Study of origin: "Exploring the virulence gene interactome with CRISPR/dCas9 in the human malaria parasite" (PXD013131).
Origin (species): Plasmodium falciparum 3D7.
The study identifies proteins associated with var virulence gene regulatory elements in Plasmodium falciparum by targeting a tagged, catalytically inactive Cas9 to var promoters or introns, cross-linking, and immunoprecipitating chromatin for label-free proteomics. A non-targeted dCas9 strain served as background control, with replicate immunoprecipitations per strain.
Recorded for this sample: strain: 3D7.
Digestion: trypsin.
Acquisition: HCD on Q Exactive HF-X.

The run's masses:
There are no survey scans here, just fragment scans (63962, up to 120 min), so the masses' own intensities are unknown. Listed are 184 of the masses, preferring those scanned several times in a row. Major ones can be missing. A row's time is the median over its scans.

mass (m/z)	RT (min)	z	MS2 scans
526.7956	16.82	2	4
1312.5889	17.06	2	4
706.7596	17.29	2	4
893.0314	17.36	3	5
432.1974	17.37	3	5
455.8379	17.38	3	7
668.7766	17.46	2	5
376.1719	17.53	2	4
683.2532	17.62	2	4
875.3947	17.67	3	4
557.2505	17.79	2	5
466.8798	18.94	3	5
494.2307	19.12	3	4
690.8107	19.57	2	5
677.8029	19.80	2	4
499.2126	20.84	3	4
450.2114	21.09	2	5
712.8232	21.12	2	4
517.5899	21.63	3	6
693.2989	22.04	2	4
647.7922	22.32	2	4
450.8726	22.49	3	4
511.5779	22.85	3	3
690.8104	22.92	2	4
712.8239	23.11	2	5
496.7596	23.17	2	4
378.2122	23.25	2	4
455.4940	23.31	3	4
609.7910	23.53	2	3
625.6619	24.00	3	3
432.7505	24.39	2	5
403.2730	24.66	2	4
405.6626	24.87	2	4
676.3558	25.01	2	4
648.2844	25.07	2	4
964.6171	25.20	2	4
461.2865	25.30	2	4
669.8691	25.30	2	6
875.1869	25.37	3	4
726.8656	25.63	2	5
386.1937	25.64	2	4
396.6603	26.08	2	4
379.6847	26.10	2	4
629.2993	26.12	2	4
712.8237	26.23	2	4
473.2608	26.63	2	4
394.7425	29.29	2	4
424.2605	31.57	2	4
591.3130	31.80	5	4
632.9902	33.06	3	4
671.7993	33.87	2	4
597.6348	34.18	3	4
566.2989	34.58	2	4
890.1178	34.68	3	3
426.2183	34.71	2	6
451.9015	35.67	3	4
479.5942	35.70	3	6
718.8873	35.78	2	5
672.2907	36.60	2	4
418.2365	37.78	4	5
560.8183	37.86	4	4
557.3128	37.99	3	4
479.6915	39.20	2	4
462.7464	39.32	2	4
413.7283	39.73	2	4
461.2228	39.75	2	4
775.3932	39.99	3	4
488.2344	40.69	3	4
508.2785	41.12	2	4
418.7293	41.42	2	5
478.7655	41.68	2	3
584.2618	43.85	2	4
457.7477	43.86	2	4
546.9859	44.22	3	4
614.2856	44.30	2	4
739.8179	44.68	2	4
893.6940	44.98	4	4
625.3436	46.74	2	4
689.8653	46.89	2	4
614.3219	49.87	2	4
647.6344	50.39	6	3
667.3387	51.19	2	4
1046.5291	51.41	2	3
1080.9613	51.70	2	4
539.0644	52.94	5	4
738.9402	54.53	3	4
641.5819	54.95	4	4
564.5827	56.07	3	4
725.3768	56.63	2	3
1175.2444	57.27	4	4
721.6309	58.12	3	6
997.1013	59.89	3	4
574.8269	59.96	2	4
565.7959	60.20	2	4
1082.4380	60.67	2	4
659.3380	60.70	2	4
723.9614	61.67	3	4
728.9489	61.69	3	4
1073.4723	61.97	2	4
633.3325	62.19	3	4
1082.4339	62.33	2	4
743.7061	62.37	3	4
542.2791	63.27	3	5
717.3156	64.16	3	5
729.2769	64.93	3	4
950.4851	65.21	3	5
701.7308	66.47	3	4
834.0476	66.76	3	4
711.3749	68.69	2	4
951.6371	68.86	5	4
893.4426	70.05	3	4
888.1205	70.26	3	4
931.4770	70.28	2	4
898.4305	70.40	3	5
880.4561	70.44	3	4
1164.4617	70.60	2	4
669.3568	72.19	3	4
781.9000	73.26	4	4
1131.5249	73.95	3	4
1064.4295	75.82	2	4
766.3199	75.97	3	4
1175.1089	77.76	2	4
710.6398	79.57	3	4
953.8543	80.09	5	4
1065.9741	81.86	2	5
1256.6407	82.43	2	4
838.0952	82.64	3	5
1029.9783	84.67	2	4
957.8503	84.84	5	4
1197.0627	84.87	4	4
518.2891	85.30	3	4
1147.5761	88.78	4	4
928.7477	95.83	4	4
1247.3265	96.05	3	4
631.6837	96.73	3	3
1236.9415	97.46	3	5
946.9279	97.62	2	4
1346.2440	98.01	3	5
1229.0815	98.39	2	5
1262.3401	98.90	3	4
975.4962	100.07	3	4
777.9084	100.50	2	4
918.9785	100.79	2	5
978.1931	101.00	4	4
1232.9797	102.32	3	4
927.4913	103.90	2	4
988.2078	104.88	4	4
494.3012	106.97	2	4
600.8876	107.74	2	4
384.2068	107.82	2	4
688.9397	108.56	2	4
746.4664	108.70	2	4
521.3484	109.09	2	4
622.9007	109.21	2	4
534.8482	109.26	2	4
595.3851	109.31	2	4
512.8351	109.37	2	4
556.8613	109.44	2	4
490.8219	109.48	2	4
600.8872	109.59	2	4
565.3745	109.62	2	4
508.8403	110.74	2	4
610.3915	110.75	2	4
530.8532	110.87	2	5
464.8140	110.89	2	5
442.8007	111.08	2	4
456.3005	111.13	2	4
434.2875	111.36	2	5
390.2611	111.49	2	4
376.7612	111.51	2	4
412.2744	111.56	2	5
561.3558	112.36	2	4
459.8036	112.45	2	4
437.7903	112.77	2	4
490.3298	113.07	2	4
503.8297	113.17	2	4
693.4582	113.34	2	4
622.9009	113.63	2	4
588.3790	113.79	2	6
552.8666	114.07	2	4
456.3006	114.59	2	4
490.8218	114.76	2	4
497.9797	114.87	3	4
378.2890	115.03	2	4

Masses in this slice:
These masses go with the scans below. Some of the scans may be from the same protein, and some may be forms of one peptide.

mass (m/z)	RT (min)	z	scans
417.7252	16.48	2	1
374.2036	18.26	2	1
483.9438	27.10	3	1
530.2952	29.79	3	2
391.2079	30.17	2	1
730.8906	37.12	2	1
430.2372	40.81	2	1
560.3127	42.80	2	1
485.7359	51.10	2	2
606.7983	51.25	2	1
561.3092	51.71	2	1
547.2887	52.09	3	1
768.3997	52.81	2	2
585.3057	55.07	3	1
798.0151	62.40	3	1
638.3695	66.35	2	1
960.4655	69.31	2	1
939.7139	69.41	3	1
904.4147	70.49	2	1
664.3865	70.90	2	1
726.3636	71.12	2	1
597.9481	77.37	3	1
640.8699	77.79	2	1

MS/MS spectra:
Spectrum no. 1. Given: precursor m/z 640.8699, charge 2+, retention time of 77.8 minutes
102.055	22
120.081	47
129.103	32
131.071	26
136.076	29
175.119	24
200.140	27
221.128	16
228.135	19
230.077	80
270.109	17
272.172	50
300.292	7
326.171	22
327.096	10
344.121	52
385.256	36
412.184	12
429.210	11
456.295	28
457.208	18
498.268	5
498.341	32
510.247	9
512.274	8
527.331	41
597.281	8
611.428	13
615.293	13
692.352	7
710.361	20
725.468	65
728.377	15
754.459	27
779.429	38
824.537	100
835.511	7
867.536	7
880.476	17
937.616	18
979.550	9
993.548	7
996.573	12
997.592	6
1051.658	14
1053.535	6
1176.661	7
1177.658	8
Assignment: NDNIVNILLPR
Match confidence: firm
Ions assigned:
102.055	22	unknown
120.081	47	unknown
129.103	32	unknown
131.071	26	unknown
136.076	29	unknown
175.119	24	y1
200.140	27	int(NI-CO)
221.128	16	unknown
228.135	19	int(NI)
230.077	80	b2
270.109	17	unknown
272.172	50	y2
300.292	7	unknown
326.171	22	unknown
327.096	10	b3-NH3
344.121	52	b3
385.256	36	y3
412.184	12	unknown
429.210	11	a4
456.295	28	unknown
457.208	18	b4
498.268	5	unknown
498.341	32	y4
510.247	9	unknown
512.274	8	unknown
527.331	41	unknown
597.281	8	unknown
611.428	13	y5
615.293	13	unknown
692.352	7	unknown
710.361	20	unknown
725.468	65	y6
728.377	15	unknown
754.459	27	unknown
779.429	38	unknown
824.537	100	y7
835.511	7	unknown
867.536	7	unknown
880.476	17	unknown
937.616	18	y8
979.550	9	unknown
993.548	7	unknown
996.573	12	unknown
997.592	6	unknown
1051.658	14	y9
1053.535	6	unknown
1176.661	7	unknown
1177.658	8	unknown

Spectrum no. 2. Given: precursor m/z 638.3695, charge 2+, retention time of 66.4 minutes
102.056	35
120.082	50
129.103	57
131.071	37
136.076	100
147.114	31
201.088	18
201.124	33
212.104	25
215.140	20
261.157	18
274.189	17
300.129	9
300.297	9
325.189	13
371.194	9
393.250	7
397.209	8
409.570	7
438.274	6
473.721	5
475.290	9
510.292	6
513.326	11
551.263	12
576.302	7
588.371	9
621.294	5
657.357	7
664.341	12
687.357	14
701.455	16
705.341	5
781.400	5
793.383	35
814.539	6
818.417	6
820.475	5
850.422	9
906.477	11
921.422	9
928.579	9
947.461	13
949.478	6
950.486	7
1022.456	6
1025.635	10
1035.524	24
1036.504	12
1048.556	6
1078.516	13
Assignment: YSPNILLTLNK
Match confidence: firm
Ions assigned:
102.056	35	unknown
120.082	50	unknown
129.103	57	y1-H2O
131.071	37	unknown
136.076	100	immonium Y
147.114	31	y1
201.088	18	unknown
201.124	33	unknown
212.104	25	unknown
215.140	20	unknown
261.157	18	y2
274.189	17	unknown
300.129	9	unknown
300.297	9	unknown
325.189	13	int(PNI)
371.194	9	unknown
393.250	7	unknown
397.209	8	unknown
409.570	7	unknown
438.274	6	int(PNIL)
473.721	5	unknown
475.290	9	y4
510.292	6	unknown
513.326	11	y9^2
551.263	12	unknown
576.302	7	unknown
588.371	9	y5
621.294	5	unknown
657.357	7	unknown
664.341	12	unknown
687.357	14	unknown
701.455	16	y6
705.341	5	unknown
781.400	5	unknown
793.383	35	unknown
814.539	6	y7
818.417	6	unknown
820.475	5	unknown
850.422	9	unknown
906.477	11	unknown
921.422	9	unknown
928.579	9	y8
947.461	13	unknown
949.478	6	unknown
950.486	7	unknown
1022.456	6	unknown
1025.635	10	y9
1035.524	24	unknown
1036.504	12	unknown
1048.556	6	unknown
1078.516	13	unknown

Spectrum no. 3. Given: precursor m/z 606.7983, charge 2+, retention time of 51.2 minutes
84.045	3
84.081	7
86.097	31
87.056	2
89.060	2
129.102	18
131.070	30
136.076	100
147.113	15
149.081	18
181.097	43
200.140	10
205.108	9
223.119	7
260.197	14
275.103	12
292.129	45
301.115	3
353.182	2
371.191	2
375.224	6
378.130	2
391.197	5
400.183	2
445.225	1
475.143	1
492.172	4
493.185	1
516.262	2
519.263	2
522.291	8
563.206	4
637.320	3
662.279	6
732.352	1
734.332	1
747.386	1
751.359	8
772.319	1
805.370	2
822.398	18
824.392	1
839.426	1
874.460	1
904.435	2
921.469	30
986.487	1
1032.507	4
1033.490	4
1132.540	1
Assignment: YQVANDFDIK
Match confidence: firm
Ions assigned:
84.045	3	immonium Q-NH3
84.081	7	immonium K-NH3
86.097	31	immonium L/I
87.056	2	immonium N
89.060	2	unknown
129.102	18	y1-H2O
131.070	30	unknown
136.076	100	immonium Y
147.113	15	y1
149.081	18	unknown
181.097	43	unknown
200.140	10	unknown
205.108	9	unknown
223.119	7	unknown
260.197	14	y2
275.103	12	b2-NH3
292.129	45	b2
301.115	3	int(AND)
353.182	2	unknown
371.191	2	unknown
375.224	6	y3
378.130	2	int(DFD)
391.197	5	b3
400.183	2	int(VAND)
445.225	1	unknown
475.143	1	unknown
492.172	4	int(NDFD)
493.185	1	unknown
516.262	2	y9-H2O^2
519.263	2	unknown
522.291	8	y4
563.206	4	unknown
637.320	3	y5
662.279	6	unknown
732.352	1	unknown
734.332	1	y6-NH3
747.386	1	unknown
751.359	8	y6
772.319	1	unknown
805.370	2	y7-NH3
822.398	18	y7
824.392	1	unknown
839.426	1	unknown
874.460	1	unknown
904.435	2	y8-NH3
921.469	30	y8
986.487	1	unknown
1032.507	4	y9-NH3
1033.490	4	unknown
1132.540	1	unknown

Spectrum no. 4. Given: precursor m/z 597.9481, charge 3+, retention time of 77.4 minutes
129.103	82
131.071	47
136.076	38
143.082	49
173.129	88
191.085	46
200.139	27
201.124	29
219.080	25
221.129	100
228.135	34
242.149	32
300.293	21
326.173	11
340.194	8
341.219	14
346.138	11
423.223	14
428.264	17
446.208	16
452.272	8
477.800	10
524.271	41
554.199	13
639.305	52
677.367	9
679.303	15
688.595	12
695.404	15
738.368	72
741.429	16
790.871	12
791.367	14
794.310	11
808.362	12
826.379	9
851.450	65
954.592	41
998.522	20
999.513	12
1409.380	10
Assignment: SMNIM[Oxidation]NSFLVDTFEK
Match confidence: firm
Ions assigned:
129.103	82	y1-H2O
131.071	47	unknown
136.076	38	unknown
143.082	49	unknown
173.129	88	unknown
191.085	46	a2
200.139	27	unknown
201.124	29	unknown
219.080	25	b2
221.129	100	unknown
228.135	34	unknown
242.149	32	unknown
300.293	21	unknown
326.173	11	unknown
340.194	8	unknown
341.219	14	unknown
346.138	11	unknown
423.223	14	y3
428.264	17	unknown
446.208	16	b4
452.272	8	unknown
477.800	10	unknown
524.271	41	y4
554.199	13	unknown
639.305	52	y5
677.367	9	unknown
679.303	15	unknown
688.595	12	unknown
695.404	15	unknown
738.368	72	y6
741.429	16	unknown
790.871	12	unknown
791.367	14	unknown
794.310	11	b7
808.362	12	unknown
826.379	9	unknown
851.450	65	y7
954.592	41	unknown
998.522	20	y8
999.513	12	unknown
1409.380	10	unknown

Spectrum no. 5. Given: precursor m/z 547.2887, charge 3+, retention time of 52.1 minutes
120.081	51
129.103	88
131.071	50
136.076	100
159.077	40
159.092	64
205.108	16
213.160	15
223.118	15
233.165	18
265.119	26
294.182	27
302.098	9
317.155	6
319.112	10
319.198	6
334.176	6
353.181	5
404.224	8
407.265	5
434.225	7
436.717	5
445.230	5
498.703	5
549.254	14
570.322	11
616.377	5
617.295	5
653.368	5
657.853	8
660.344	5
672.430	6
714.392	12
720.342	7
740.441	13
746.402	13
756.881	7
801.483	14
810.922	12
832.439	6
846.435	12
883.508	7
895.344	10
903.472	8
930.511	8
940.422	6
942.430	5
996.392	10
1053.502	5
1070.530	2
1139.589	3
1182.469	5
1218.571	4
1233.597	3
Assignment: KSRYDSYGLYIFK
Match confidence: tentative
Ions assigned:
120.081	51	immonium F
129.103	88	y1-H2O
131.071	50	unknown
136.076	100	immonium Y
159.077	40	unknown
159.092	64	unknown
205.108	16	unknown
213.160	15	unknown
223.118	15	unknown
233.165	18	unknown
265.119	26	unknown
294.182	27	y2
302.098	9	unknown
317.155	6	b5-NH3^2
319.112	10	unknown
319.198	6	unknown
334.176	6	int(YGL)
353.181	5	unknown
404.224	8	unknown
407.265	5	y3
434.225	7	unknown
436.717	5	unknown
445.230	5	unknown
498.703	5	unknown
549.254	14	unknown
570.322	11	y4
616.377	5	unknown
617.295	5	b10^2
653.368	5	unknown
657.853	8	unknown
660.344	5	unknown
672.430	6	unknown
714.392	12	unknown
720.342	7	b6-NH3
740.441	13	y6
746.402	13	unknown
756.881	7	unknown
801.483	14	unknown
810.922	12	unknown
832.439	6	unknown
846.435	12	unknown
883.508	7	unknown
895.344	10	unknown
903.472	8	unknown
930.511	8	unknown
940.422	6	b8-NH3
942.430	5	unknown
996.392	10	unknown
1053.502	5	b9-NH3
1070.530	2	b9
1139.589	3	unknown
1182.469	5	unknown
1218.571	4	unknown
1233.597	3	b10

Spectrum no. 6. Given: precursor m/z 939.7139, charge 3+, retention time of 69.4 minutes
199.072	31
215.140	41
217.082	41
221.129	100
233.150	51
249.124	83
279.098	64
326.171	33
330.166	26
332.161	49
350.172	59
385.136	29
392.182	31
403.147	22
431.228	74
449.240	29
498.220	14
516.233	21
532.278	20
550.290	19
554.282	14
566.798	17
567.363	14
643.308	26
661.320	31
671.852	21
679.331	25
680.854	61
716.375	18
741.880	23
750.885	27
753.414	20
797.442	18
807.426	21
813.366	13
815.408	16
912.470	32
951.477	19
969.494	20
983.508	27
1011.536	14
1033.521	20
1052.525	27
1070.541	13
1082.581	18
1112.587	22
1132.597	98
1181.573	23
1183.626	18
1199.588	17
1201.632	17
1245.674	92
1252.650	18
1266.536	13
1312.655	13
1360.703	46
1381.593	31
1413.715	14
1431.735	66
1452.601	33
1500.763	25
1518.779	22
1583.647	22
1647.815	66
Assignment: YDLYGTDENYMADENDEFSNFHK
Match confidence: tentative
Ions assigned:
199.072	31	unknown
215.140	41	unknown
217.082	41	unknown
221.129	100	unknown
233.150	51	unknown
249.124	83	unknown
279.098	64	b2
326.171	33	unknown
330.166	26	unknown
332.161	49	unknown
350.172	59	unknown
385.136	29	unknown
392.182	31	b3
403.147	22	unknown
431.228	74	unknown
449.240	29	unknown
498.220	14	unknown
516.233	21	unknown
532.278	20	unknown
550.290	19	unknown
554.282	14	unknown
566.798	17	unknown
567.363	14	unknown
643.308	26	unknown
661.320	31	unknown
671.852	21	unknown
679.331	25	unknown
680.854	61	unknown
716.375	18	unknown
741.880	23	unknown
750.885	27	unknown
753.414	20	unknown
797.442	18	unknown
807.426	21	unknown
813.366	13	unknown
815.408	16	unknown
912.470	32	unknown
951.477	19	unknown
969.494	20	unknown
983.508	27	unknown
1011.536	14	unknown
1033.521	20	unknown
1052.525	27	unknown
1070.541	13	unknown
1082.581	18	unknown
1112.587	22	unknown
1132.597	98	unknown
1181.573	23	unknown
1183.626	18	unknown
1199.588	17	unknown
1201.632	17	unknown
1245.674	92	unknown
1252.650	18	unknown
1266.536	13	y10
1312.655	13	unknown
1360.703	46	unknown
1381.593	31	unknown
1413.715	14	unknown
1431.735	66	unknown
1452.601	33	y12
1500.763	25	unknown
1518.779	22	unknown
1583.647	22	y13
1647.815	66	unknown

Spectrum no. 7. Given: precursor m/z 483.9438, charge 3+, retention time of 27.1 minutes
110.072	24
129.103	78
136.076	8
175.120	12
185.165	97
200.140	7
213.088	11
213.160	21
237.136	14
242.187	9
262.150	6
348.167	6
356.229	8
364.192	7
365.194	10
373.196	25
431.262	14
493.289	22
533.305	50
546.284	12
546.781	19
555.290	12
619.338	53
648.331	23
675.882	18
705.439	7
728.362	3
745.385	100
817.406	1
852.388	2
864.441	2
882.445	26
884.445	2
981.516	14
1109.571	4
Assignment: VLKQVHPDTGISR
Match confidence: firm
Ions assigned:
110.072	24	immonium H
129.103	78	unknown
136.076	8	unknown
175.120	12	y1
185.165	97	a2
200.140	7	unknown
213.088	11	int(PD)
213.160	21	b2
237.136	14	int(VH)
242.187	9	int(LK)
262.150	6	y2
348.167	6	unknown
356.229	8	int(KQV)
364.192	7	y7-H2O^2
365.194	10	int(QVH)
373.196	25	y7^2
431.262	14	unknown
493.289	22	int(KQVH)
533.305	50	y5
546.284	12	y10-H2O^2
546.781	19	y10-NH3^2
555.290	12	y10^2
619.338	53	y11^2
648.331	23	y6
675.882	18	y12^2
705.439	7	b6
728.362	3	y7-NH3
745.385	100	y7
817.406	1	unknown
852.388	2	unknown
864.441	2	y8-H2O
882.445	26	y8
884.445	2	unknown
981.516	14	y9
1109.571	4	y10

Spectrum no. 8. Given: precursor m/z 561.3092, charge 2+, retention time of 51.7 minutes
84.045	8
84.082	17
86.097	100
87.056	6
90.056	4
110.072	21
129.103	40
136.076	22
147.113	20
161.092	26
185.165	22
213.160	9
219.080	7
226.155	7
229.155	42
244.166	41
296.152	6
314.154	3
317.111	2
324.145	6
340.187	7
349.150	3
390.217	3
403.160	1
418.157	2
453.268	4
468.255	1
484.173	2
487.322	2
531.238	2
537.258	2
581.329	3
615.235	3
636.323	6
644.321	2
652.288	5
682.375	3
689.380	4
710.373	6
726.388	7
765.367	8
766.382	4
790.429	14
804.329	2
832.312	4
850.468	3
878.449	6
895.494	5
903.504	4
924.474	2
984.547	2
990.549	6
Assignment: HWNVDLIPK
Match confidence: firm
Ions assigned:
84.045	8	unknown
84.082	17	immonium K-NH3
86.097	100	immonium L/I
87.056	6	immonium N
90.056	4	unknown
110.072	21	immonium H
129.103	40	y1-H2O
136.076	22	unknown
147.113	20	y1
161.092	26	unknown
185.165	22	unknown
213.160	9	unknown
219.080	7	unknown
226.155	7	y2-H2O
229.155	42	unknown
244.166	41	y2
296.152	6	a2
314.154	3	unknown
317.111	2	unknown
324.145	6	b2
340.187	7	unknown
349.150	3	unknown
390.217	3	unknown
403.160	1	unknown
418.157	2	unknown
453.268	4	unknown
468.255	1	unknown
484.173	2	unknown
487.322	2	unknown
531.238	2	unknown
537.258	2	b4
581.329	3	unknown
615.235	3	unknown
636.323	6	unknown
644.321	2	unknown
652.288	5	b5
682.375	3	unknown
689.380	4	unknown
710.373	6	unknown
726.388	7	unknown
765.367	8	b6
766.382	4	unknown
790.429	14	unknown
804.329	2	unknown
832.312	4	unknown
850.468	3	unknown
878.449	6	b7
895.494	5	unknown
903.504	4	unknown
924.474	2	unknown
984.547	2	y8
990.549	6	unknown

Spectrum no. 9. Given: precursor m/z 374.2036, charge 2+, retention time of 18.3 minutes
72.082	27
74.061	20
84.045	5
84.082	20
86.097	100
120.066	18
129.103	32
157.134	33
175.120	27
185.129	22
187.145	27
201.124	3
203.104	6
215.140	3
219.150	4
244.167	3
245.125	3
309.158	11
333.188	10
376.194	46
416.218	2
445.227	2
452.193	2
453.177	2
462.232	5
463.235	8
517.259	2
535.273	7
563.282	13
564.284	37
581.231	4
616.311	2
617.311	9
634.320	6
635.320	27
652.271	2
Assignment: IATEASR
Match confidence: firm
Ions assigned:
72.082	27	unknown
74.061	20	immonium T
84.045	5	immonium E-H2O
84.082	20	unknown
86.097	100	immonium L/I
120.066	18	unknown
129.103	32	unknown
157.134	33	a2
175.120	27	y1
185.129	22	b2
187.145	27	unknown
201.124	3	unknown
203.104	6	unknown
215.140	3	unknown
219.150	4	unknown
244.167	3	unknown
245.125	3	y2-NH3
309.158	11	unknown
333.188	10	y3
376.194	46	unknown
416.218	2	unknown
445.227	2	unknown
452.193	2	unknown
453.177	2	unknown
462.232	5	y4
463.235	8	unknown
517.259	2	unknown
535.273	7	unknown
563.282	13	y5
564.284	37	unknown
581.231	4	unknown
616.311	2	y6-H2O
617.311	9	unknown
634.320	6	y6
635.320	27	unknown
652.271	2	unknown

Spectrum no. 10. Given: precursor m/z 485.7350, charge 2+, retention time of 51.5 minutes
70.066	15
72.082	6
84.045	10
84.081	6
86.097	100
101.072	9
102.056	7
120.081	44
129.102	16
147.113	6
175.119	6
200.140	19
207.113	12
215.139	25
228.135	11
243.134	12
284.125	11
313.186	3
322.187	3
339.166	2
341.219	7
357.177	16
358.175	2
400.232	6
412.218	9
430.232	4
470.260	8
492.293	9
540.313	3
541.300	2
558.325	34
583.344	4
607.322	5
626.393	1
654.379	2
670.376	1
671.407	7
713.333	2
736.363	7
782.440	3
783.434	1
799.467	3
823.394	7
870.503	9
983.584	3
Assignment: FSEDGIFR
Match confidence: firm
Ions assigned:
70.066	15	unknown
72.082	6	unknown
84.045	10	immonium E-H2O
84.081	6	unknown
86.097	100	immonium L/I
101.072	9	unknown
102.056	7	immonium E
120.081	44	immonium F
129.102	16	unknown
147.113	6	unknown
175.119	6	y1
200.140	19	unknown
207.113	12	a2
215.139	25	unknown
228.135	11	unknown
243.134	12	unknown
284.125	11	unknown
313.186	3	unknown
322.187	3	y2
339.166	2	unknown
341.219	7	unknown
357.177	16	unknown
358.175	2	unknown
400.232	6	unknown
412.218	9	unknown
430.232	4	unknown
470.260	8	unknown
492.293	9	y4
540.313	3	unknown
541.300	2	unknown
558.325	34	unknown
583.344	4	unknown
607.322	5	y5
626.393	1	unknown
654.379	2	unknown
670.376	1	unknown
671.407	7	unknown
713.333	2	unknown
736.363	7	y6
782.440	3	unknown
783.434	1	unknown
799.467	3	unknown
823.394	7	y7
870.503	9	unknown
983.584	3	unknown

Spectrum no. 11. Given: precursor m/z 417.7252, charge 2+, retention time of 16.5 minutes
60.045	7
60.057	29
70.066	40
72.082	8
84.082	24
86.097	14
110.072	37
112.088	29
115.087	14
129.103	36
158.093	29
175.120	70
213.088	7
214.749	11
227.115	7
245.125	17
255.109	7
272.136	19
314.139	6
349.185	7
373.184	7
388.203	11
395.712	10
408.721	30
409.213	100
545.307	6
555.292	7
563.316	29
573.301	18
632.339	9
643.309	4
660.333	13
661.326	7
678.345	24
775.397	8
Assignment: RDTLSSR
Match confidence: firm
Ions assigned:
60.045	7	immonium S
60.057	29	unknown
70.066	40	unknown
72.082	8	unknown
84.082	24	unknown
86.097	14	immonium L/I
110.072	37	unknown
112.088	29	immonium R-NH3
115.087	14	unknown
129.103	36	unknown
158.093	29	y1-NH3
175.120	70	y1
213.088	7	unknown
214.749	11	unknown
227.115	7	unknown
245.125	17	y2-NH3
255.109	7	b2-NH3
272.136	19	b2
314.139	6	unknown
349.185	7	y3
373.184	7	b3
388.203	11	unknown
395.712	10	unknown
408.721	30	precursor-H2O^2
409.213	100	precursor-NH3^2
545.307	6	y5-H2O
555.292	7	b5-H2O
563.316	29	y5
573.301	18	b5
632.339	9	a6
643.309	4	b6-NH3
660.333	13	b6
661.326	7	unknown
678.345	24	y6
775.397	8	unknown

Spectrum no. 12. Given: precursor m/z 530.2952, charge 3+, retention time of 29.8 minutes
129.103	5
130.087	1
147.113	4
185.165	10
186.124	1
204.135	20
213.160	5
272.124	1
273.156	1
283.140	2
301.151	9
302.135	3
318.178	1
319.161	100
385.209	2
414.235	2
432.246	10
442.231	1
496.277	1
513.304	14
Assignment: TGEVSKDISFLHKK
Match confidence: tentative
Ions assigned:
129.103	5	y1-H2O
130.087	1	y1-NH3
147.113	4	y1
185.165	10	unknown
186.124	1	unknown
204.135	20	unknown
213.160	5	unknown
272.124	1	unknown
273.156	1	unknown
283.140	2	unknown
301.151	9	unknown
302.135	3	unknown
318.178	1	unknown
319.161	100	unknown
385.209	2	unknown
414.235	2	unknown
432.246	10	unknown
442.231	1	unknown
496.277	1	unknown
513.304	14	unknown

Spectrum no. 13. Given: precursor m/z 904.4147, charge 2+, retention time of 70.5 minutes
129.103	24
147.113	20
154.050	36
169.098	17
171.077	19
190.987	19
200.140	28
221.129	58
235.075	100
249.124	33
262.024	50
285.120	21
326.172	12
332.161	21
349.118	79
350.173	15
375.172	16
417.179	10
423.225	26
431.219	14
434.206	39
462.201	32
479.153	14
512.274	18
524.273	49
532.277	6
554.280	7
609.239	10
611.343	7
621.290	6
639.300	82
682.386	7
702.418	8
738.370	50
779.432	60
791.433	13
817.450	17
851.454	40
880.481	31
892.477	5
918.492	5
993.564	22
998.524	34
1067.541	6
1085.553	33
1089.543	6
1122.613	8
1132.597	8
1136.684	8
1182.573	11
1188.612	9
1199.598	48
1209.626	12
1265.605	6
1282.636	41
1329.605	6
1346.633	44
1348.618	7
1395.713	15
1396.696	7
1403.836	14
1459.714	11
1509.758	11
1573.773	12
Against scan 4, this peptide measures about 15.99 Da heavier. Shared peaks include that scan's y3, y4, y5, y6, y7 and y8. Moved by the same mass: scan 4's b2 to 235.075, b4 to 462.201.
Assignment: SM[Oxidation]NIM[Oxidation]NSFLVDTFEK
Match confidence: firm
Ions assigned:
129.103	24	y1-H2O
147.113	20	y1
154.050	36	unknown
169.098	17	unknown
171.077	19	b2-CH4SO
190.987	19	unknown
200.140	28	unknown
221.129	58	int(TF-CO)
235.075	100	b2
249.124	33	int(TF)
262.024	50	unknown
285.120	21	b3-CH4SO
326.172	12	unknown
332.161	21	unknown
349.118	79	b3
350.173	15	unknown
375.172	16	int(M[Oxidation]NI)
417.179	10	unknown
423.225	26	y3
431.219	14	unknown
434.206	39	a4
462.201	32	b4
479.153	14	unknown
512.274	18	unknown
524.273	49	y4
532.277	6	unknown
554.280	7	unknown
609.239	10	b5
611.343	7	unknown
621.290	6	y5-H2O
639.300	82	y5
682.386	7	unknown
702.418	8	unknown
738.370	50	y6
779.432	60	unknown
791.433	13	unknown
817.450	17	unknown
851.454	40	y7
880.481	31	unknown
892.477	5	unknown
918.492	5	unknown
993.564	22	unknown
998.524	34	y8
1067.541	6	y9-H2O
1085.553	33	y9
1089.543	6	unknown
1122.613	8	unknown
1132.597	8	unknown
1136.684	8	unknown
1182.573	11	y10-NH3
1188.612	9	unknown
1199.598	48	y10
1209.626	12	unknown
1265.605	6	unknown
1282.636	41	y11-CH4SO
1329.605	6	y11-NH3
1346.633	44	y11
1348.618	7	unknown
1395.713	15	y12-CH4SO
1396.696	7	unknown
1403.836	14	unknown
1459.714	11	y12
1509.758	11	y13-CH4SO
1573.773	12	y13

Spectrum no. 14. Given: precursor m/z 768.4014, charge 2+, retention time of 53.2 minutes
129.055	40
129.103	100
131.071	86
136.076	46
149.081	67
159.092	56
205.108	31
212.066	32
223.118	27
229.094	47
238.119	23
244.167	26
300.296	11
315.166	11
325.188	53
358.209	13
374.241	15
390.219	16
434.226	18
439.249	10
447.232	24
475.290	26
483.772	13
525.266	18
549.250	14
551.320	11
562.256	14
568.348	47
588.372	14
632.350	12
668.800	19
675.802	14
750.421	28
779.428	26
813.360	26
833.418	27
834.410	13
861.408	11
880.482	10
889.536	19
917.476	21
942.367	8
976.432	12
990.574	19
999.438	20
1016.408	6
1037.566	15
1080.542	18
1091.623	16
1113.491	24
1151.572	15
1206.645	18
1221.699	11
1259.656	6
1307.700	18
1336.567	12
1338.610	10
Assignment: NNTDTTSTLLTNIK
Match confidence: firm
Ions assigned:
129.055	40	unknown
129.103	100	y1-H2O
131.071	86	unknown
136.076	46	unknown
149.081	67	unknown
159.092	56	unknown
205.108	31	unknown
212.066	32	b2-NH3
223.118	27	unknown
229.094	47	b2
238.119	23	unknown
244.167	26	unknown
300.296	11	unknown
315.166	11	unknown
325.188	53	unknown
358.209	13	unknown
374.241	15	y3
390.219	16	unknown
434.226	18	unknown
439.249	10	unknown
447.232	24	unknown
475.290	26	y4
483.772	13	unknown
525.266	18	unknown
549.250	14	unknown
551.320	11	unknown
562.256	14	unknown
568.348	47	unknown
588.372	14	y5
632.350	12	unknown
668.800	19	unknown
675.802	14	unknown
750.421	28	unknown
779.428	26	unknown
813.360	26	unknown
833.418	27	unknown
834.410	13	unknown
861.408	11	unknown
880.482	10	unknown
889.536	19	y8
917.476	21	unknown
942.367	8	unknown
976.432	12	unknown
990.574	19	y9
999.438	20	unknown
1016.408	6	unknown
1037.566	15	unknown
1080.542	18	unknown
1091.623	16	y10
1113.491	24	unknown
1151.572	15	unknown
1206.645	18	y11
1221.699	11	unknown
1259.656	6	unknown
1307.700	18	y12
1336.567	12	unknown
1338.610	10	unknown

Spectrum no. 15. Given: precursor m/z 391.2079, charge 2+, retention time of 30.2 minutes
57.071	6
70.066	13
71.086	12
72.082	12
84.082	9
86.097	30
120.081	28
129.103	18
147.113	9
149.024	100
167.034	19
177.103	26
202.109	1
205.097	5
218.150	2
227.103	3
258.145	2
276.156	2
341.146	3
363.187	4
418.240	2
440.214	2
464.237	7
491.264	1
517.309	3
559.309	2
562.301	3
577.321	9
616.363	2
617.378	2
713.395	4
Assignment: GFLTSEK
Match confidence: firm
Ions assigned:
57.071	6	unknown
70.066	13	unknown
71.086	12	unknown
72.082	12	unknown
84.082	9	immonium K-NH3
86.097	30	immonium L/I
120.081	28	immonium F
129.103	18	y1-H2O
147.113	9	y1
149.024	100	unknown
167.034	19	unknown
177.103	26	a2
202.109	1	unknown
205.097	5	b2
218.150	2	unknown
227.103	3	unknown
258.145	2	y2-H2O
276.156	2	y2
341.146	3	unknown
363.187	4	y3
418.240	2	unknown
440.214	2	unknown
464.237	7	y4
491.264	1	unknown
517.309	3	unknown
559.309	2	y5-H2O
562.301	3	unknown
577.321	9	y5
616.363	2	unknown
617.378	2	unknown
713.395	4	unknown

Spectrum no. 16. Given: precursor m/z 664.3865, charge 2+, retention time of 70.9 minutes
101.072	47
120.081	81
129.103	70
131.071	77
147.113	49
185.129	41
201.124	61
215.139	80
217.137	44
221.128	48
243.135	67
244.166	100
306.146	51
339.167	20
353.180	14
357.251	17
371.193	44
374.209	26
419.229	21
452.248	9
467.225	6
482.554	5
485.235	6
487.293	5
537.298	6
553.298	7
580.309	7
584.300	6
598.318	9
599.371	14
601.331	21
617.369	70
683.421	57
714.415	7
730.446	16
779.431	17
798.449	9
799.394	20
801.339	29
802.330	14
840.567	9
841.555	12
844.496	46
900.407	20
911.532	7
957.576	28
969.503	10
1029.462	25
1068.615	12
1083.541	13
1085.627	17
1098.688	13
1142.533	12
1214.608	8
Assignment: IEQINLPYLPK
Match confidence: firm
Ions assigned:
101.072	47	immonium Q
120.081	81	unknown
129.103	70	y1-H2O
131.071	77	unknown
147.113	49	y1
185.129	41	unknown
201.124	61	unknown
215.139	80	a2
217.137	44	unknown
221.128	48	unknown
243.135	67	b2
244.166	100	y2
306.146	51	unknown
339.167	20	unknown
353.180	14	b3-H2O
357.251	17	y3
371.193	44	b3
374.209	26	int(LPY)
419.229	21	unknown
452.248	9	unknown
467.225	6	unknown
482.554	5	unknown
485.235	6	int(EQIN)
487.293	5	int(LPYL)
537.298	6	unknown
553.298	7	unknown
580.309	7	b5-H2O
584.300	6	unknown
598.318	9	b5
599.371	14	unknown
601.331	21	unknown
617.369	70	y5
683.421	57	unknown
714.415	7	unknown
730.446	16	y6
779.431	17	unknown
798.449	9	unknown
799.394	20	unknown
801.339	29	unknown
802.330	14	unknown
840.567	9	unknown
841.555	12	unknown
844.496	46	y7
900.407	20	unknown
911.532	7	unknown
957.576	28	y8
969.503	10	unknown
1029.462	25	unknown
1068.615	12	y9-NH3
1083.541	13	unknown
1085.627	17	y9
1098.688	13	unknown
1142.533	12	unknown
1214.608	8	unknown

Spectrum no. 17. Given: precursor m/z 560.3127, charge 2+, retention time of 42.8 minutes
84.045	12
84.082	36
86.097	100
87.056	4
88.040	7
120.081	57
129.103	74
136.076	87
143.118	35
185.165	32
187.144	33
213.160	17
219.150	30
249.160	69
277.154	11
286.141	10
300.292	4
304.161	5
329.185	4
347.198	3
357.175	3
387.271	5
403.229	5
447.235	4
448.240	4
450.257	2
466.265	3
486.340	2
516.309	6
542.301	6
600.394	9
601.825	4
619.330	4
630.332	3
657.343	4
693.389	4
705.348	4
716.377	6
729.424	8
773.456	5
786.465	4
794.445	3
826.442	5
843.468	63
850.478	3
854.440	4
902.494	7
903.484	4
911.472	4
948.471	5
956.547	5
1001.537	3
Assignment: YINENVIVR
Match confidence: firm
Ions assigned:
84.045	12	immonium E-H2O
84.082	36	unknown
86.097	100	immonium L/I
87.056	4	immonium N
88.040	7	unknown
120.081	57	unknown
129.103	74	unknown
136.076	87	immonium Y
143.118	35	unknown
185.165	32	int(VI-CO)
187.144	33	unknown
213.160	17	int(VI)
219.150	30	unknown
249.160	69	a2
277.154	11	b2
286.141	10	unknown
300.292	4	unknown
304.161	5	unknown
329.185	4	unknown
347.198	3	unknown
357.175	3	int(INE)
387.271	5	y3
403.229	5	unknown
447.235	4	unknown
448.240	4	unknown
450.257	2	unknown
466.265	3	unknown
486.340	2	y4
516.309	6	unknown
542.301	6	unknown
600.394	9	unknown
601.825	4	unknown
619.330	4	unknown
630.332	3	unknown
657.343	4	unknown
693.389	4	unknown
705.348	4	unknown
716.377	6	unknown
729.424	8	y6
773.456	5	unknown
786.465	4	unknown
794.445	3	unknown
826.442	5	y7-NH3
843.468	63	y7
850.478	3	unknown
854.440	4	unknown
902.494	7	unknown
903.484	4	unknown
911.472	4	unknown
948.471	5	unknown
956.547	5	y8
1001.537	3	unknown

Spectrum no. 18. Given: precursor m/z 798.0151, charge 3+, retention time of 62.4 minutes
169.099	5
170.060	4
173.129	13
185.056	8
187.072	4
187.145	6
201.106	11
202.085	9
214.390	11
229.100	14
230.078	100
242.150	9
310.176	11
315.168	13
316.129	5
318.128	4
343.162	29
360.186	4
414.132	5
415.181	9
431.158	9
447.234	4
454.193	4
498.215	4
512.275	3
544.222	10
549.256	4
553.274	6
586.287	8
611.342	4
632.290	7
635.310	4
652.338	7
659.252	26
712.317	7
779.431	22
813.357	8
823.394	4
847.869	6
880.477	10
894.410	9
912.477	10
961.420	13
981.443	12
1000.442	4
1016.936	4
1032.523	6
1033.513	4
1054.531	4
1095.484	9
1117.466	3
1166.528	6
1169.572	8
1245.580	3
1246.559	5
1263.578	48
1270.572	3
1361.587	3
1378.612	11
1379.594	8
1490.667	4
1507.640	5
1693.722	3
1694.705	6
Assignment: DNIQPMWEDPANSGGGHFEYK
Match confidence: firm
Ions assigned:
169.099	5	int(PA)
170.060	4	unknown
173.129	13	unknown
185.056	8	unknown
187.072	4	unknown
187.145	6	unknown
201.106	11	int(PM-CO)
202.085	9	a2
214.390	11	unknown
229.100	14	int(PM)
230.078	100	b2
242.150	9	int(IQ)
310.176	11	y2
315.168	13	a3
316.129	5	int(WE)
318.128	4	int(MW)
343.162	29	b3
360.186	4	unknown
414.132	5	unknown
415.181	9	int(PMW)
431.158	9	int(WED)
447.234	4	unknown
454.193	4	b4-NH3
498.215	4	unknown
512.275	3	unknown
544.222	10	int(PMWE)
549.256	4	unknown
553.274	6	unknown
586.287	8	y4
611.342	4	unknown
632.290	7	y12^2
635.310	4	unknown
652.338	7	unknown
659.252	26	int(PMWED)
712.317	7	unknown
779.431	22	unknown
813.357	8	unknown
823.394	4	unknown
847.869	6	unknown
880.477	10	unknown
894.410	9	y8
912.477	10	unknown
961.420	13	y17^2
981.443	12	y9
1000.442	4	unknown
1016.936	4	y18-NH3^2
1032.523	6	unknown
1033.513	4	unknown
1054.531	4	unknown
1095.484	9	y10
1117.466	3	unknown
1166.528	6	y11
1169.572	8	unknown
1245.580	3	unknown
1246.559	5	y12-NH3
1263.578	48	y12
1270.572	3	unknown
1361.587	3	y13-NH3
1378.612	11	y13
1379.594	8	unknown
1490.667	4	unknown
1507.640	5	y14
1693.722	3	y15
1694.705	6	unknown

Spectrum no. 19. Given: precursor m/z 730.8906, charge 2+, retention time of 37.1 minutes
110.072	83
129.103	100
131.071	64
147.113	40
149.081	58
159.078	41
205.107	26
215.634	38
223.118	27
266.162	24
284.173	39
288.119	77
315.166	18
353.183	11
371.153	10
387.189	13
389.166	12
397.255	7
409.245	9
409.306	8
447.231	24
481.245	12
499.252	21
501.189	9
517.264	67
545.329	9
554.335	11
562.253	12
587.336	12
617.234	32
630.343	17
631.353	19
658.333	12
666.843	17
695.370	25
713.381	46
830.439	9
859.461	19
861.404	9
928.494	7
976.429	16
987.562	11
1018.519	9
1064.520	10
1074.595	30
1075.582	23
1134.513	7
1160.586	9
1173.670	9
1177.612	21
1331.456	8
Assignment: TGEVSKDISFLHK
Match confidence: firm
Ions assigned:
110.072	83	immonium H
129.103	100	y1-H2O
131.071	64	unknown
147.113	40	y1
149.081	58	unknown
159.078	41	b2
205.107	26	unknown
215.634	38	unknown
223.118	27	unknown
266.162	24	y2-H2O
284.173	39	y2
288.119	77	b3
315.166	18	unknown
353.183	11	unknown
371.153	10	unknown
387.189	13	b4
389.166	12	unknown
397.255	7	y3
409.245	9	unknown
409.306	8	unknown
447.231	24	unknown
481.245	12	unknown
499.252	21	unknown
501.189	9	unknown
517.264	67	unknown
545.329	9	unknown
554.335	11	unknown
562.253	12	unknown
587.336	12	y10^2
617.234	32	unknown
630.343	17	unknown
631.353	19	y5
658.333	12	unknown
666.843	17	unknown
695.370	25	unknown
713.381	46	unknown
830.439	9	b8
859.461	19	y7
861.404	9	unknown
928.494	7	unknown
976.429	16	unknown
987.562	11	y8
1018.519	9	unknown
1064.520	10	b10
1074.595	30	y9
1075.582	23	unknown
1134.513	7	unknown
1160.586	9	b11-NH3
1173.670	9	y10
1177.612	21	b11
1331.456	8	unknown

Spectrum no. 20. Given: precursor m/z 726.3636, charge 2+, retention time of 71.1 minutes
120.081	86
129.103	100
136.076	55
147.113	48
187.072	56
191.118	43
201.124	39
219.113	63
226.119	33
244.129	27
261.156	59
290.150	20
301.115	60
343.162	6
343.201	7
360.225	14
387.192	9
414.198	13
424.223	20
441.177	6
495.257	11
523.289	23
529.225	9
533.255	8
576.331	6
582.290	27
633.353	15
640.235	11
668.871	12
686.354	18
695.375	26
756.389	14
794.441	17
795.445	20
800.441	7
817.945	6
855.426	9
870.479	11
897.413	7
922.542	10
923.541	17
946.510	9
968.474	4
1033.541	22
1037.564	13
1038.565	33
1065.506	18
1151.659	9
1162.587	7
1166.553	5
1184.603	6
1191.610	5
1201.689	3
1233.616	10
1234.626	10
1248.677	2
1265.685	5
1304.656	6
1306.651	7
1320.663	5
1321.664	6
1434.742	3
Assignment: FAAESFLYYNVK
Match confidence: good
Ions assigned:
120.081	86	immonium F
129.103	100	y1-H2O
136.076	55	immonium Y
147.113	48	y1
187.072	56	unknown
191.118	43	a2
201.124	39	unknown
219.113	63	b2
226.119	33	unknown
244.129	27	unknown
261.156	59	unknown
290.150	20	b3
301.115	60	unknown
343.162	6	unknown
343.201	7	y3-NH3
360.225	14	y3
387.192	9	unknown
414.198	13	unknown
424.223	20	int(FLY)
441.177	6	int(YYN)
495.257	11	unknown
523.289	23	y4
529.225	9	unknown
533.255	8	unknown
576.331	6	unknown
582.290	27	unknown
633.353	15	unknown
640.235	11	unknown
668.871	12	unknown
686.354	18	y5
695.375	26	unknown
756.389	14	unknown
794.441	17	unknown
795.445	20	unknown
800.441	7	unknown
817.945	6	unknown
855.426	9	unknown
870.479	11	unknown
897.413	7	unknown
922.542	10	unknown
923.541	17	unknown
946.510	9	y7
968.474	4	unknown
1033.541	22	y8
1037.564	13	unknown
1038.565	33	unknown
1065.506	18	unknown
1151.659	9	unknown
1162.587	7	y9
1166.553	5	unknown
1184.603	6	unknown
1191.610	5	unknown
1201.689	3	unknown
1233.616	10	y10
1234.626	10	y10+i
1248.677	2	unknown
1265.685	5	unknown
1304.656	6	y11
1306.651	7	unknown
1320.663	5	unknown
1321.664	6	unknown
1434.742	3	unknown

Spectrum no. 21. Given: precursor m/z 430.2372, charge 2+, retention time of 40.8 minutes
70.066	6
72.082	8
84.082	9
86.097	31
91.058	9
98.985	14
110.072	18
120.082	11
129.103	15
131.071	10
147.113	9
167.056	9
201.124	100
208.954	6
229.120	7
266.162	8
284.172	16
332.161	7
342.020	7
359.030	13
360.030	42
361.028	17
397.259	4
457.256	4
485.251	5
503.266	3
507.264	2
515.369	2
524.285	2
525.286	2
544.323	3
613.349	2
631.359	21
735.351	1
Relative to scan 19, this peptide measures about 601.31 Da lighter. Shared peaks include that scan's y1, y2, y3 and y5.
Assignment: DISFLHK
Match confidence: firm
Ions assigned:
70.066	6	unknown
72.082	8	unknown
84.082	9	immonium K-NH3
86.097	31	immonium L/I
91.058	9	unknown
98.985	14	unknown
110.072	18	immonium H
120.082	11	immonium F
129.103	15	y1-H2O
131.071	10	unknown
147.113	9	y1
167.056	9	unknown
201.124	100	a2
208.954	6	unknown
229.120	7	b2
266.162	8	y2-H2O
284.172	16	y2
332.161	7	unknown
342.020	7	unknown
359.030	13	unknown
360.030	42	unknown
361.028	17	unknown
397.259	4	y3
457.256	4	unknown
485.251	5	int(SFLH)
503.266	3	unknown
507.264	2	unknown
515.369	2	unknown
524.285	2	unknown
525.286	2	unknown
544.323	3	y4
613.349	2	y5-H2O
631.359	21	y5
735.351	1	unknown

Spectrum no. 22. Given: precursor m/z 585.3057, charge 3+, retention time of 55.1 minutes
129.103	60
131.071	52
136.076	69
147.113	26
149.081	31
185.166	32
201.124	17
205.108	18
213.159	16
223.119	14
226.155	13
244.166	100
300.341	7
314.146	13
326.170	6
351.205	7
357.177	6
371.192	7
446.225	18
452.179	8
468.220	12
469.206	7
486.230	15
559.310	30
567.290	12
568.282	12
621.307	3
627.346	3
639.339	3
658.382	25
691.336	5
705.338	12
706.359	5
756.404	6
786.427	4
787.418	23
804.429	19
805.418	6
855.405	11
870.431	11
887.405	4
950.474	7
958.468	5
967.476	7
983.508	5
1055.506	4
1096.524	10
Assignment: FKQISEAYEVLSDPK
Match confidence: firm
Ions assigned:
129.103	60	y1-H2O
131.071	52	unknown
136.076	69	immonium Y
147.113	26	y1
149.081	31	unknown
185.166	32	int(VL-CO)
201.124	17	int(IS)
205.108	18	unknown
213.159	16	int(VL)
223.119	14	unknown
226.155	13	y2-H2O
244.166	100	y2
300.341	7	unknown
314.146	13	unknown
326.170	6	unknown
351.205	7	unknown
357.177	6	unknown
371.192	7	unknown
446.225	18	y4
452.179	8	unknown
468.220	12	unknown
469.206	7	unknown
486.230	15	unknown
559.310	30	y5
567.290	12	unknown
568.282	12	unknown
621.307	3	unknown
627.346	3	unknown
639.339	3	unknown
658.382	25	y6
691.336	5	unknown
705.338	12	unknown
706.359	5	unknown
756.404	6	unknown
786.427	4	b7-H2O
787.418	23	y7
804.429	19	b7
805.418	6	unknown
855.405	11	unknown
870.431	11	unknown
887.405	4	unknown
950.474	7	y8
958.468	5	unknown
967.476	7	b8
983.508	5	unknown
1055.506	4	unknown
1096.524	10	b9

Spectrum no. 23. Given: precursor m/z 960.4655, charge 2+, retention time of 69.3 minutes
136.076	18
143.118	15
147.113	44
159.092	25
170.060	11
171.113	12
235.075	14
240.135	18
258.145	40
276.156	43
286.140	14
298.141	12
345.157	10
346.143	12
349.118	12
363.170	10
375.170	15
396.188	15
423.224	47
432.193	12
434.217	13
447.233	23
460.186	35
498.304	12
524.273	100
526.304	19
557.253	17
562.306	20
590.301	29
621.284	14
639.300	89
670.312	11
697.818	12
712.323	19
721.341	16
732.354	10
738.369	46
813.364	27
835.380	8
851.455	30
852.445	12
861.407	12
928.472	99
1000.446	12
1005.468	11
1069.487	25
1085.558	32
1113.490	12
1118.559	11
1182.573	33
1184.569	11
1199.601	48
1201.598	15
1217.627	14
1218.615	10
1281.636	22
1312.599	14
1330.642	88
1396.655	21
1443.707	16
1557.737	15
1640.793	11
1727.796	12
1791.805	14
Compared with scan 13, this peptide measures about 112.10 Da heavier. Shared peaks include that scan's y1, y3, y4, y5, y6, y7, y9 and y10. Shifted by that mass: scan 13's b5 to 721.341 (b6 here).
Assignment: KSM[Oxidation]NIMNSFLVDTFEK
Match confidence: firm
Ions assigned:
136.076	18	unknown
143.118	15	unknown
147.113	44	y1
159.092	25	unknown
170.060	11	unknown
171.113	12	unknown
235.075	14	int(SM[Oxidation])
240.135	18	unknown
258.145	40	y2-H2O
276.156	43	y2
286.140	14	unknown
298.141	12	unknown
345.157	10	b3-H2O
346.143	12	b3-NH3
349.118	12	int(SM[Oxidation]N)
363.170	10	b3
375.170	15	int(M[Oxidation]NI)
396.188	15	unknown
423.224	47	y3
432.193	12	unknown
434.217	13	unknown
447.233	23	unknown
460.186	35	b4-NH3
498.304	12	unknown
524.273	100	y4
526.304	19	b5-CH4SO
557.253	17	unknown
562.306	20	a5
590.301	29	b5
621.284	14	y5-H2O
639.300	89	y5
670.312	11	unknown
697.818	12	unknown
712.323	19	unknown
721.341	16	b6
732.354	10	unknown
738.369	46	y6
813.364	27	unknown
835.380	8	b7
851.455	30	y7
852.445	12	unknown
861.407	12	unknown
928.472	99	precursor-CH4SO^2
1000.446	12	unknown
1005.468	11	unknown
1069.487	25	b9
1085.558	32	y9
1113.490	12	unknown
1118.559	11	unknown
1182.573	33	b10
1184.569	11	unknown
1199.601	48	y10
1201.598	15	unknown
1217.627	14	unknown
1218.615	10	unknown
1281.636	22	b11
1312.599	14	unknown
1330.642	88	y11
1396.655	21	b12
1443.707	16	y12
1557.737	15	unknown
1640.793	11	y14-CH4SO
1727.796	12	unknown
1791.805	14	unknown

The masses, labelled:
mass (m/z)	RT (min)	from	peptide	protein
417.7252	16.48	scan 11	RDTLSSR	Histone H2B (Q8IIV1)
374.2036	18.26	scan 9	IATEASR	Histone H2B (Q8IIV1)
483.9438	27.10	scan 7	VLKQVHPDTGISR	Histone H2B (Q8IIV1)
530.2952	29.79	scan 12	TGEVSKDISFLHKK (uncertain)	60S ribosomal protein L27 (Q8IKM5), if the peptide is right
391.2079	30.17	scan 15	GFLTSEK	Rab GDP dissociation inhibitor (Q8I501)
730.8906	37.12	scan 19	TGEVSKDISFLHK	60S ribosomal protein L27 (Q8IKM5)
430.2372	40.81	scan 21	DISFLHK	60S ribosomal protein L27 (Q8IKM5)
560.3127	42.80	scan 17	YINENVIVR	Protein phosphatase PPM11, putative (Q8I5V9)
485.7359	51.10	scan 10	FSEDGIFR	Eukaryotic translation initiation factor 4E (O97266)
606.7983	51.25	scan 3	YQVANDFDIK	60S ribosomal protein L27 (Q8IKM5)
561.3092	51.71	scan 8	HWNVDLIPK	Rab GDP dissociation inhibitor (Q8I501)
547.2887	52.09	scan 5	KSRYDSYGLYIFK (uncertain)	Histone H2B (Q8IIV1), if the peptide is right
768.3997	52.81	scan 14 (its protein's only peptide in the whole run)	NNTDTTSTLLTNIK	DNA-binding chaperone, putative (Q8I5N9) (rests on one peptide)
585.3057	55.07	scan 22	FKQISEAYEVLSDPK	Heat shock protein DNAJ homologue Pfj4 (Q7KQK3)
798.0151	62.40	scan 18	DNIQPMWEDPANSGGGHFEYK	Eukaryotic translation initiation factor 4E (O97266)
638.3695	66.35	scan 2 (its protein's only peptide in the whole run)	YSPNILLTLNK	tRNA m5C-methyltransferase, putative (Q8IC28) (rests on one peptide)
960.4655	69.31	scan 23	KSM[Oxidation]NIMNSFLVDTFEK	Histone H2B (Q8IIV1)
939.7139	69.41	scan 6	YDLYGTDENYMADENDEFSNFHK (uncertain)	Heat shock protein DNAJ homologue Pfj4 (Q7KQK3), if the peptide is right
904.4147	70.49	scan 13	SM[Oxidation]NIM[Oxidation]NSFLVDTFEK	Histone H2B (Q8IIV1)
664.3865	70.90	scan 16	IEQINLPYLPK	Leucine-rich repeat protein (C6S3E1)
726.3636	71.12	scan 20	FAAESFLYYNVK	Protein phosphatase PPM11, putative (Q8I5V9)
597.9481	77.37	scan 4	SMNIM[Oxidation]NSFLVDTFEK	Histone H2B (Q8IIV1)
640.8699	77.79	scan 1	NDNIVNILLPR	Uncharacterized protein (A0A5K1K907)

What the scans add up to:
- Scans 3, 19 and 21: 3 peptides of 60S ribosomal protein L27 (PF3D7_1460700, Q8IKM5). These scans cover residues 85-94 and 130-142 of its 146 residues. Scan 12 may belong here too.
- Scans 4, 7, 9, 11, 13 and 23: 5 peptides of Histone H2B (PF3D7_1105100, Q8IIV1). These scans cover residues 37-72 and 79-85 of its 117 residues. Scan 5 may belong here too.
- Scans 8 and 15: 2 peptides of Rab GDP dissociation inhibitor (PF3D7_1242800, Q8I501). These scans cover residues 70-78 and 116-122 of its 459 residues.
- Scans 10 and 18: 2 peptides of Eukaryotic translation initiation factor 4E (PF3D7_0315100, O97266). These scans cover residues 92-99 and 109-129 of its 227 residues.
- Scans 17 and 20: 2 peptides of Protein phosphatase PPM11, putative (PF3D7_1208900, Q8I5V9). These scans cover residues 723-731 and 895-906 of its 1442 residues.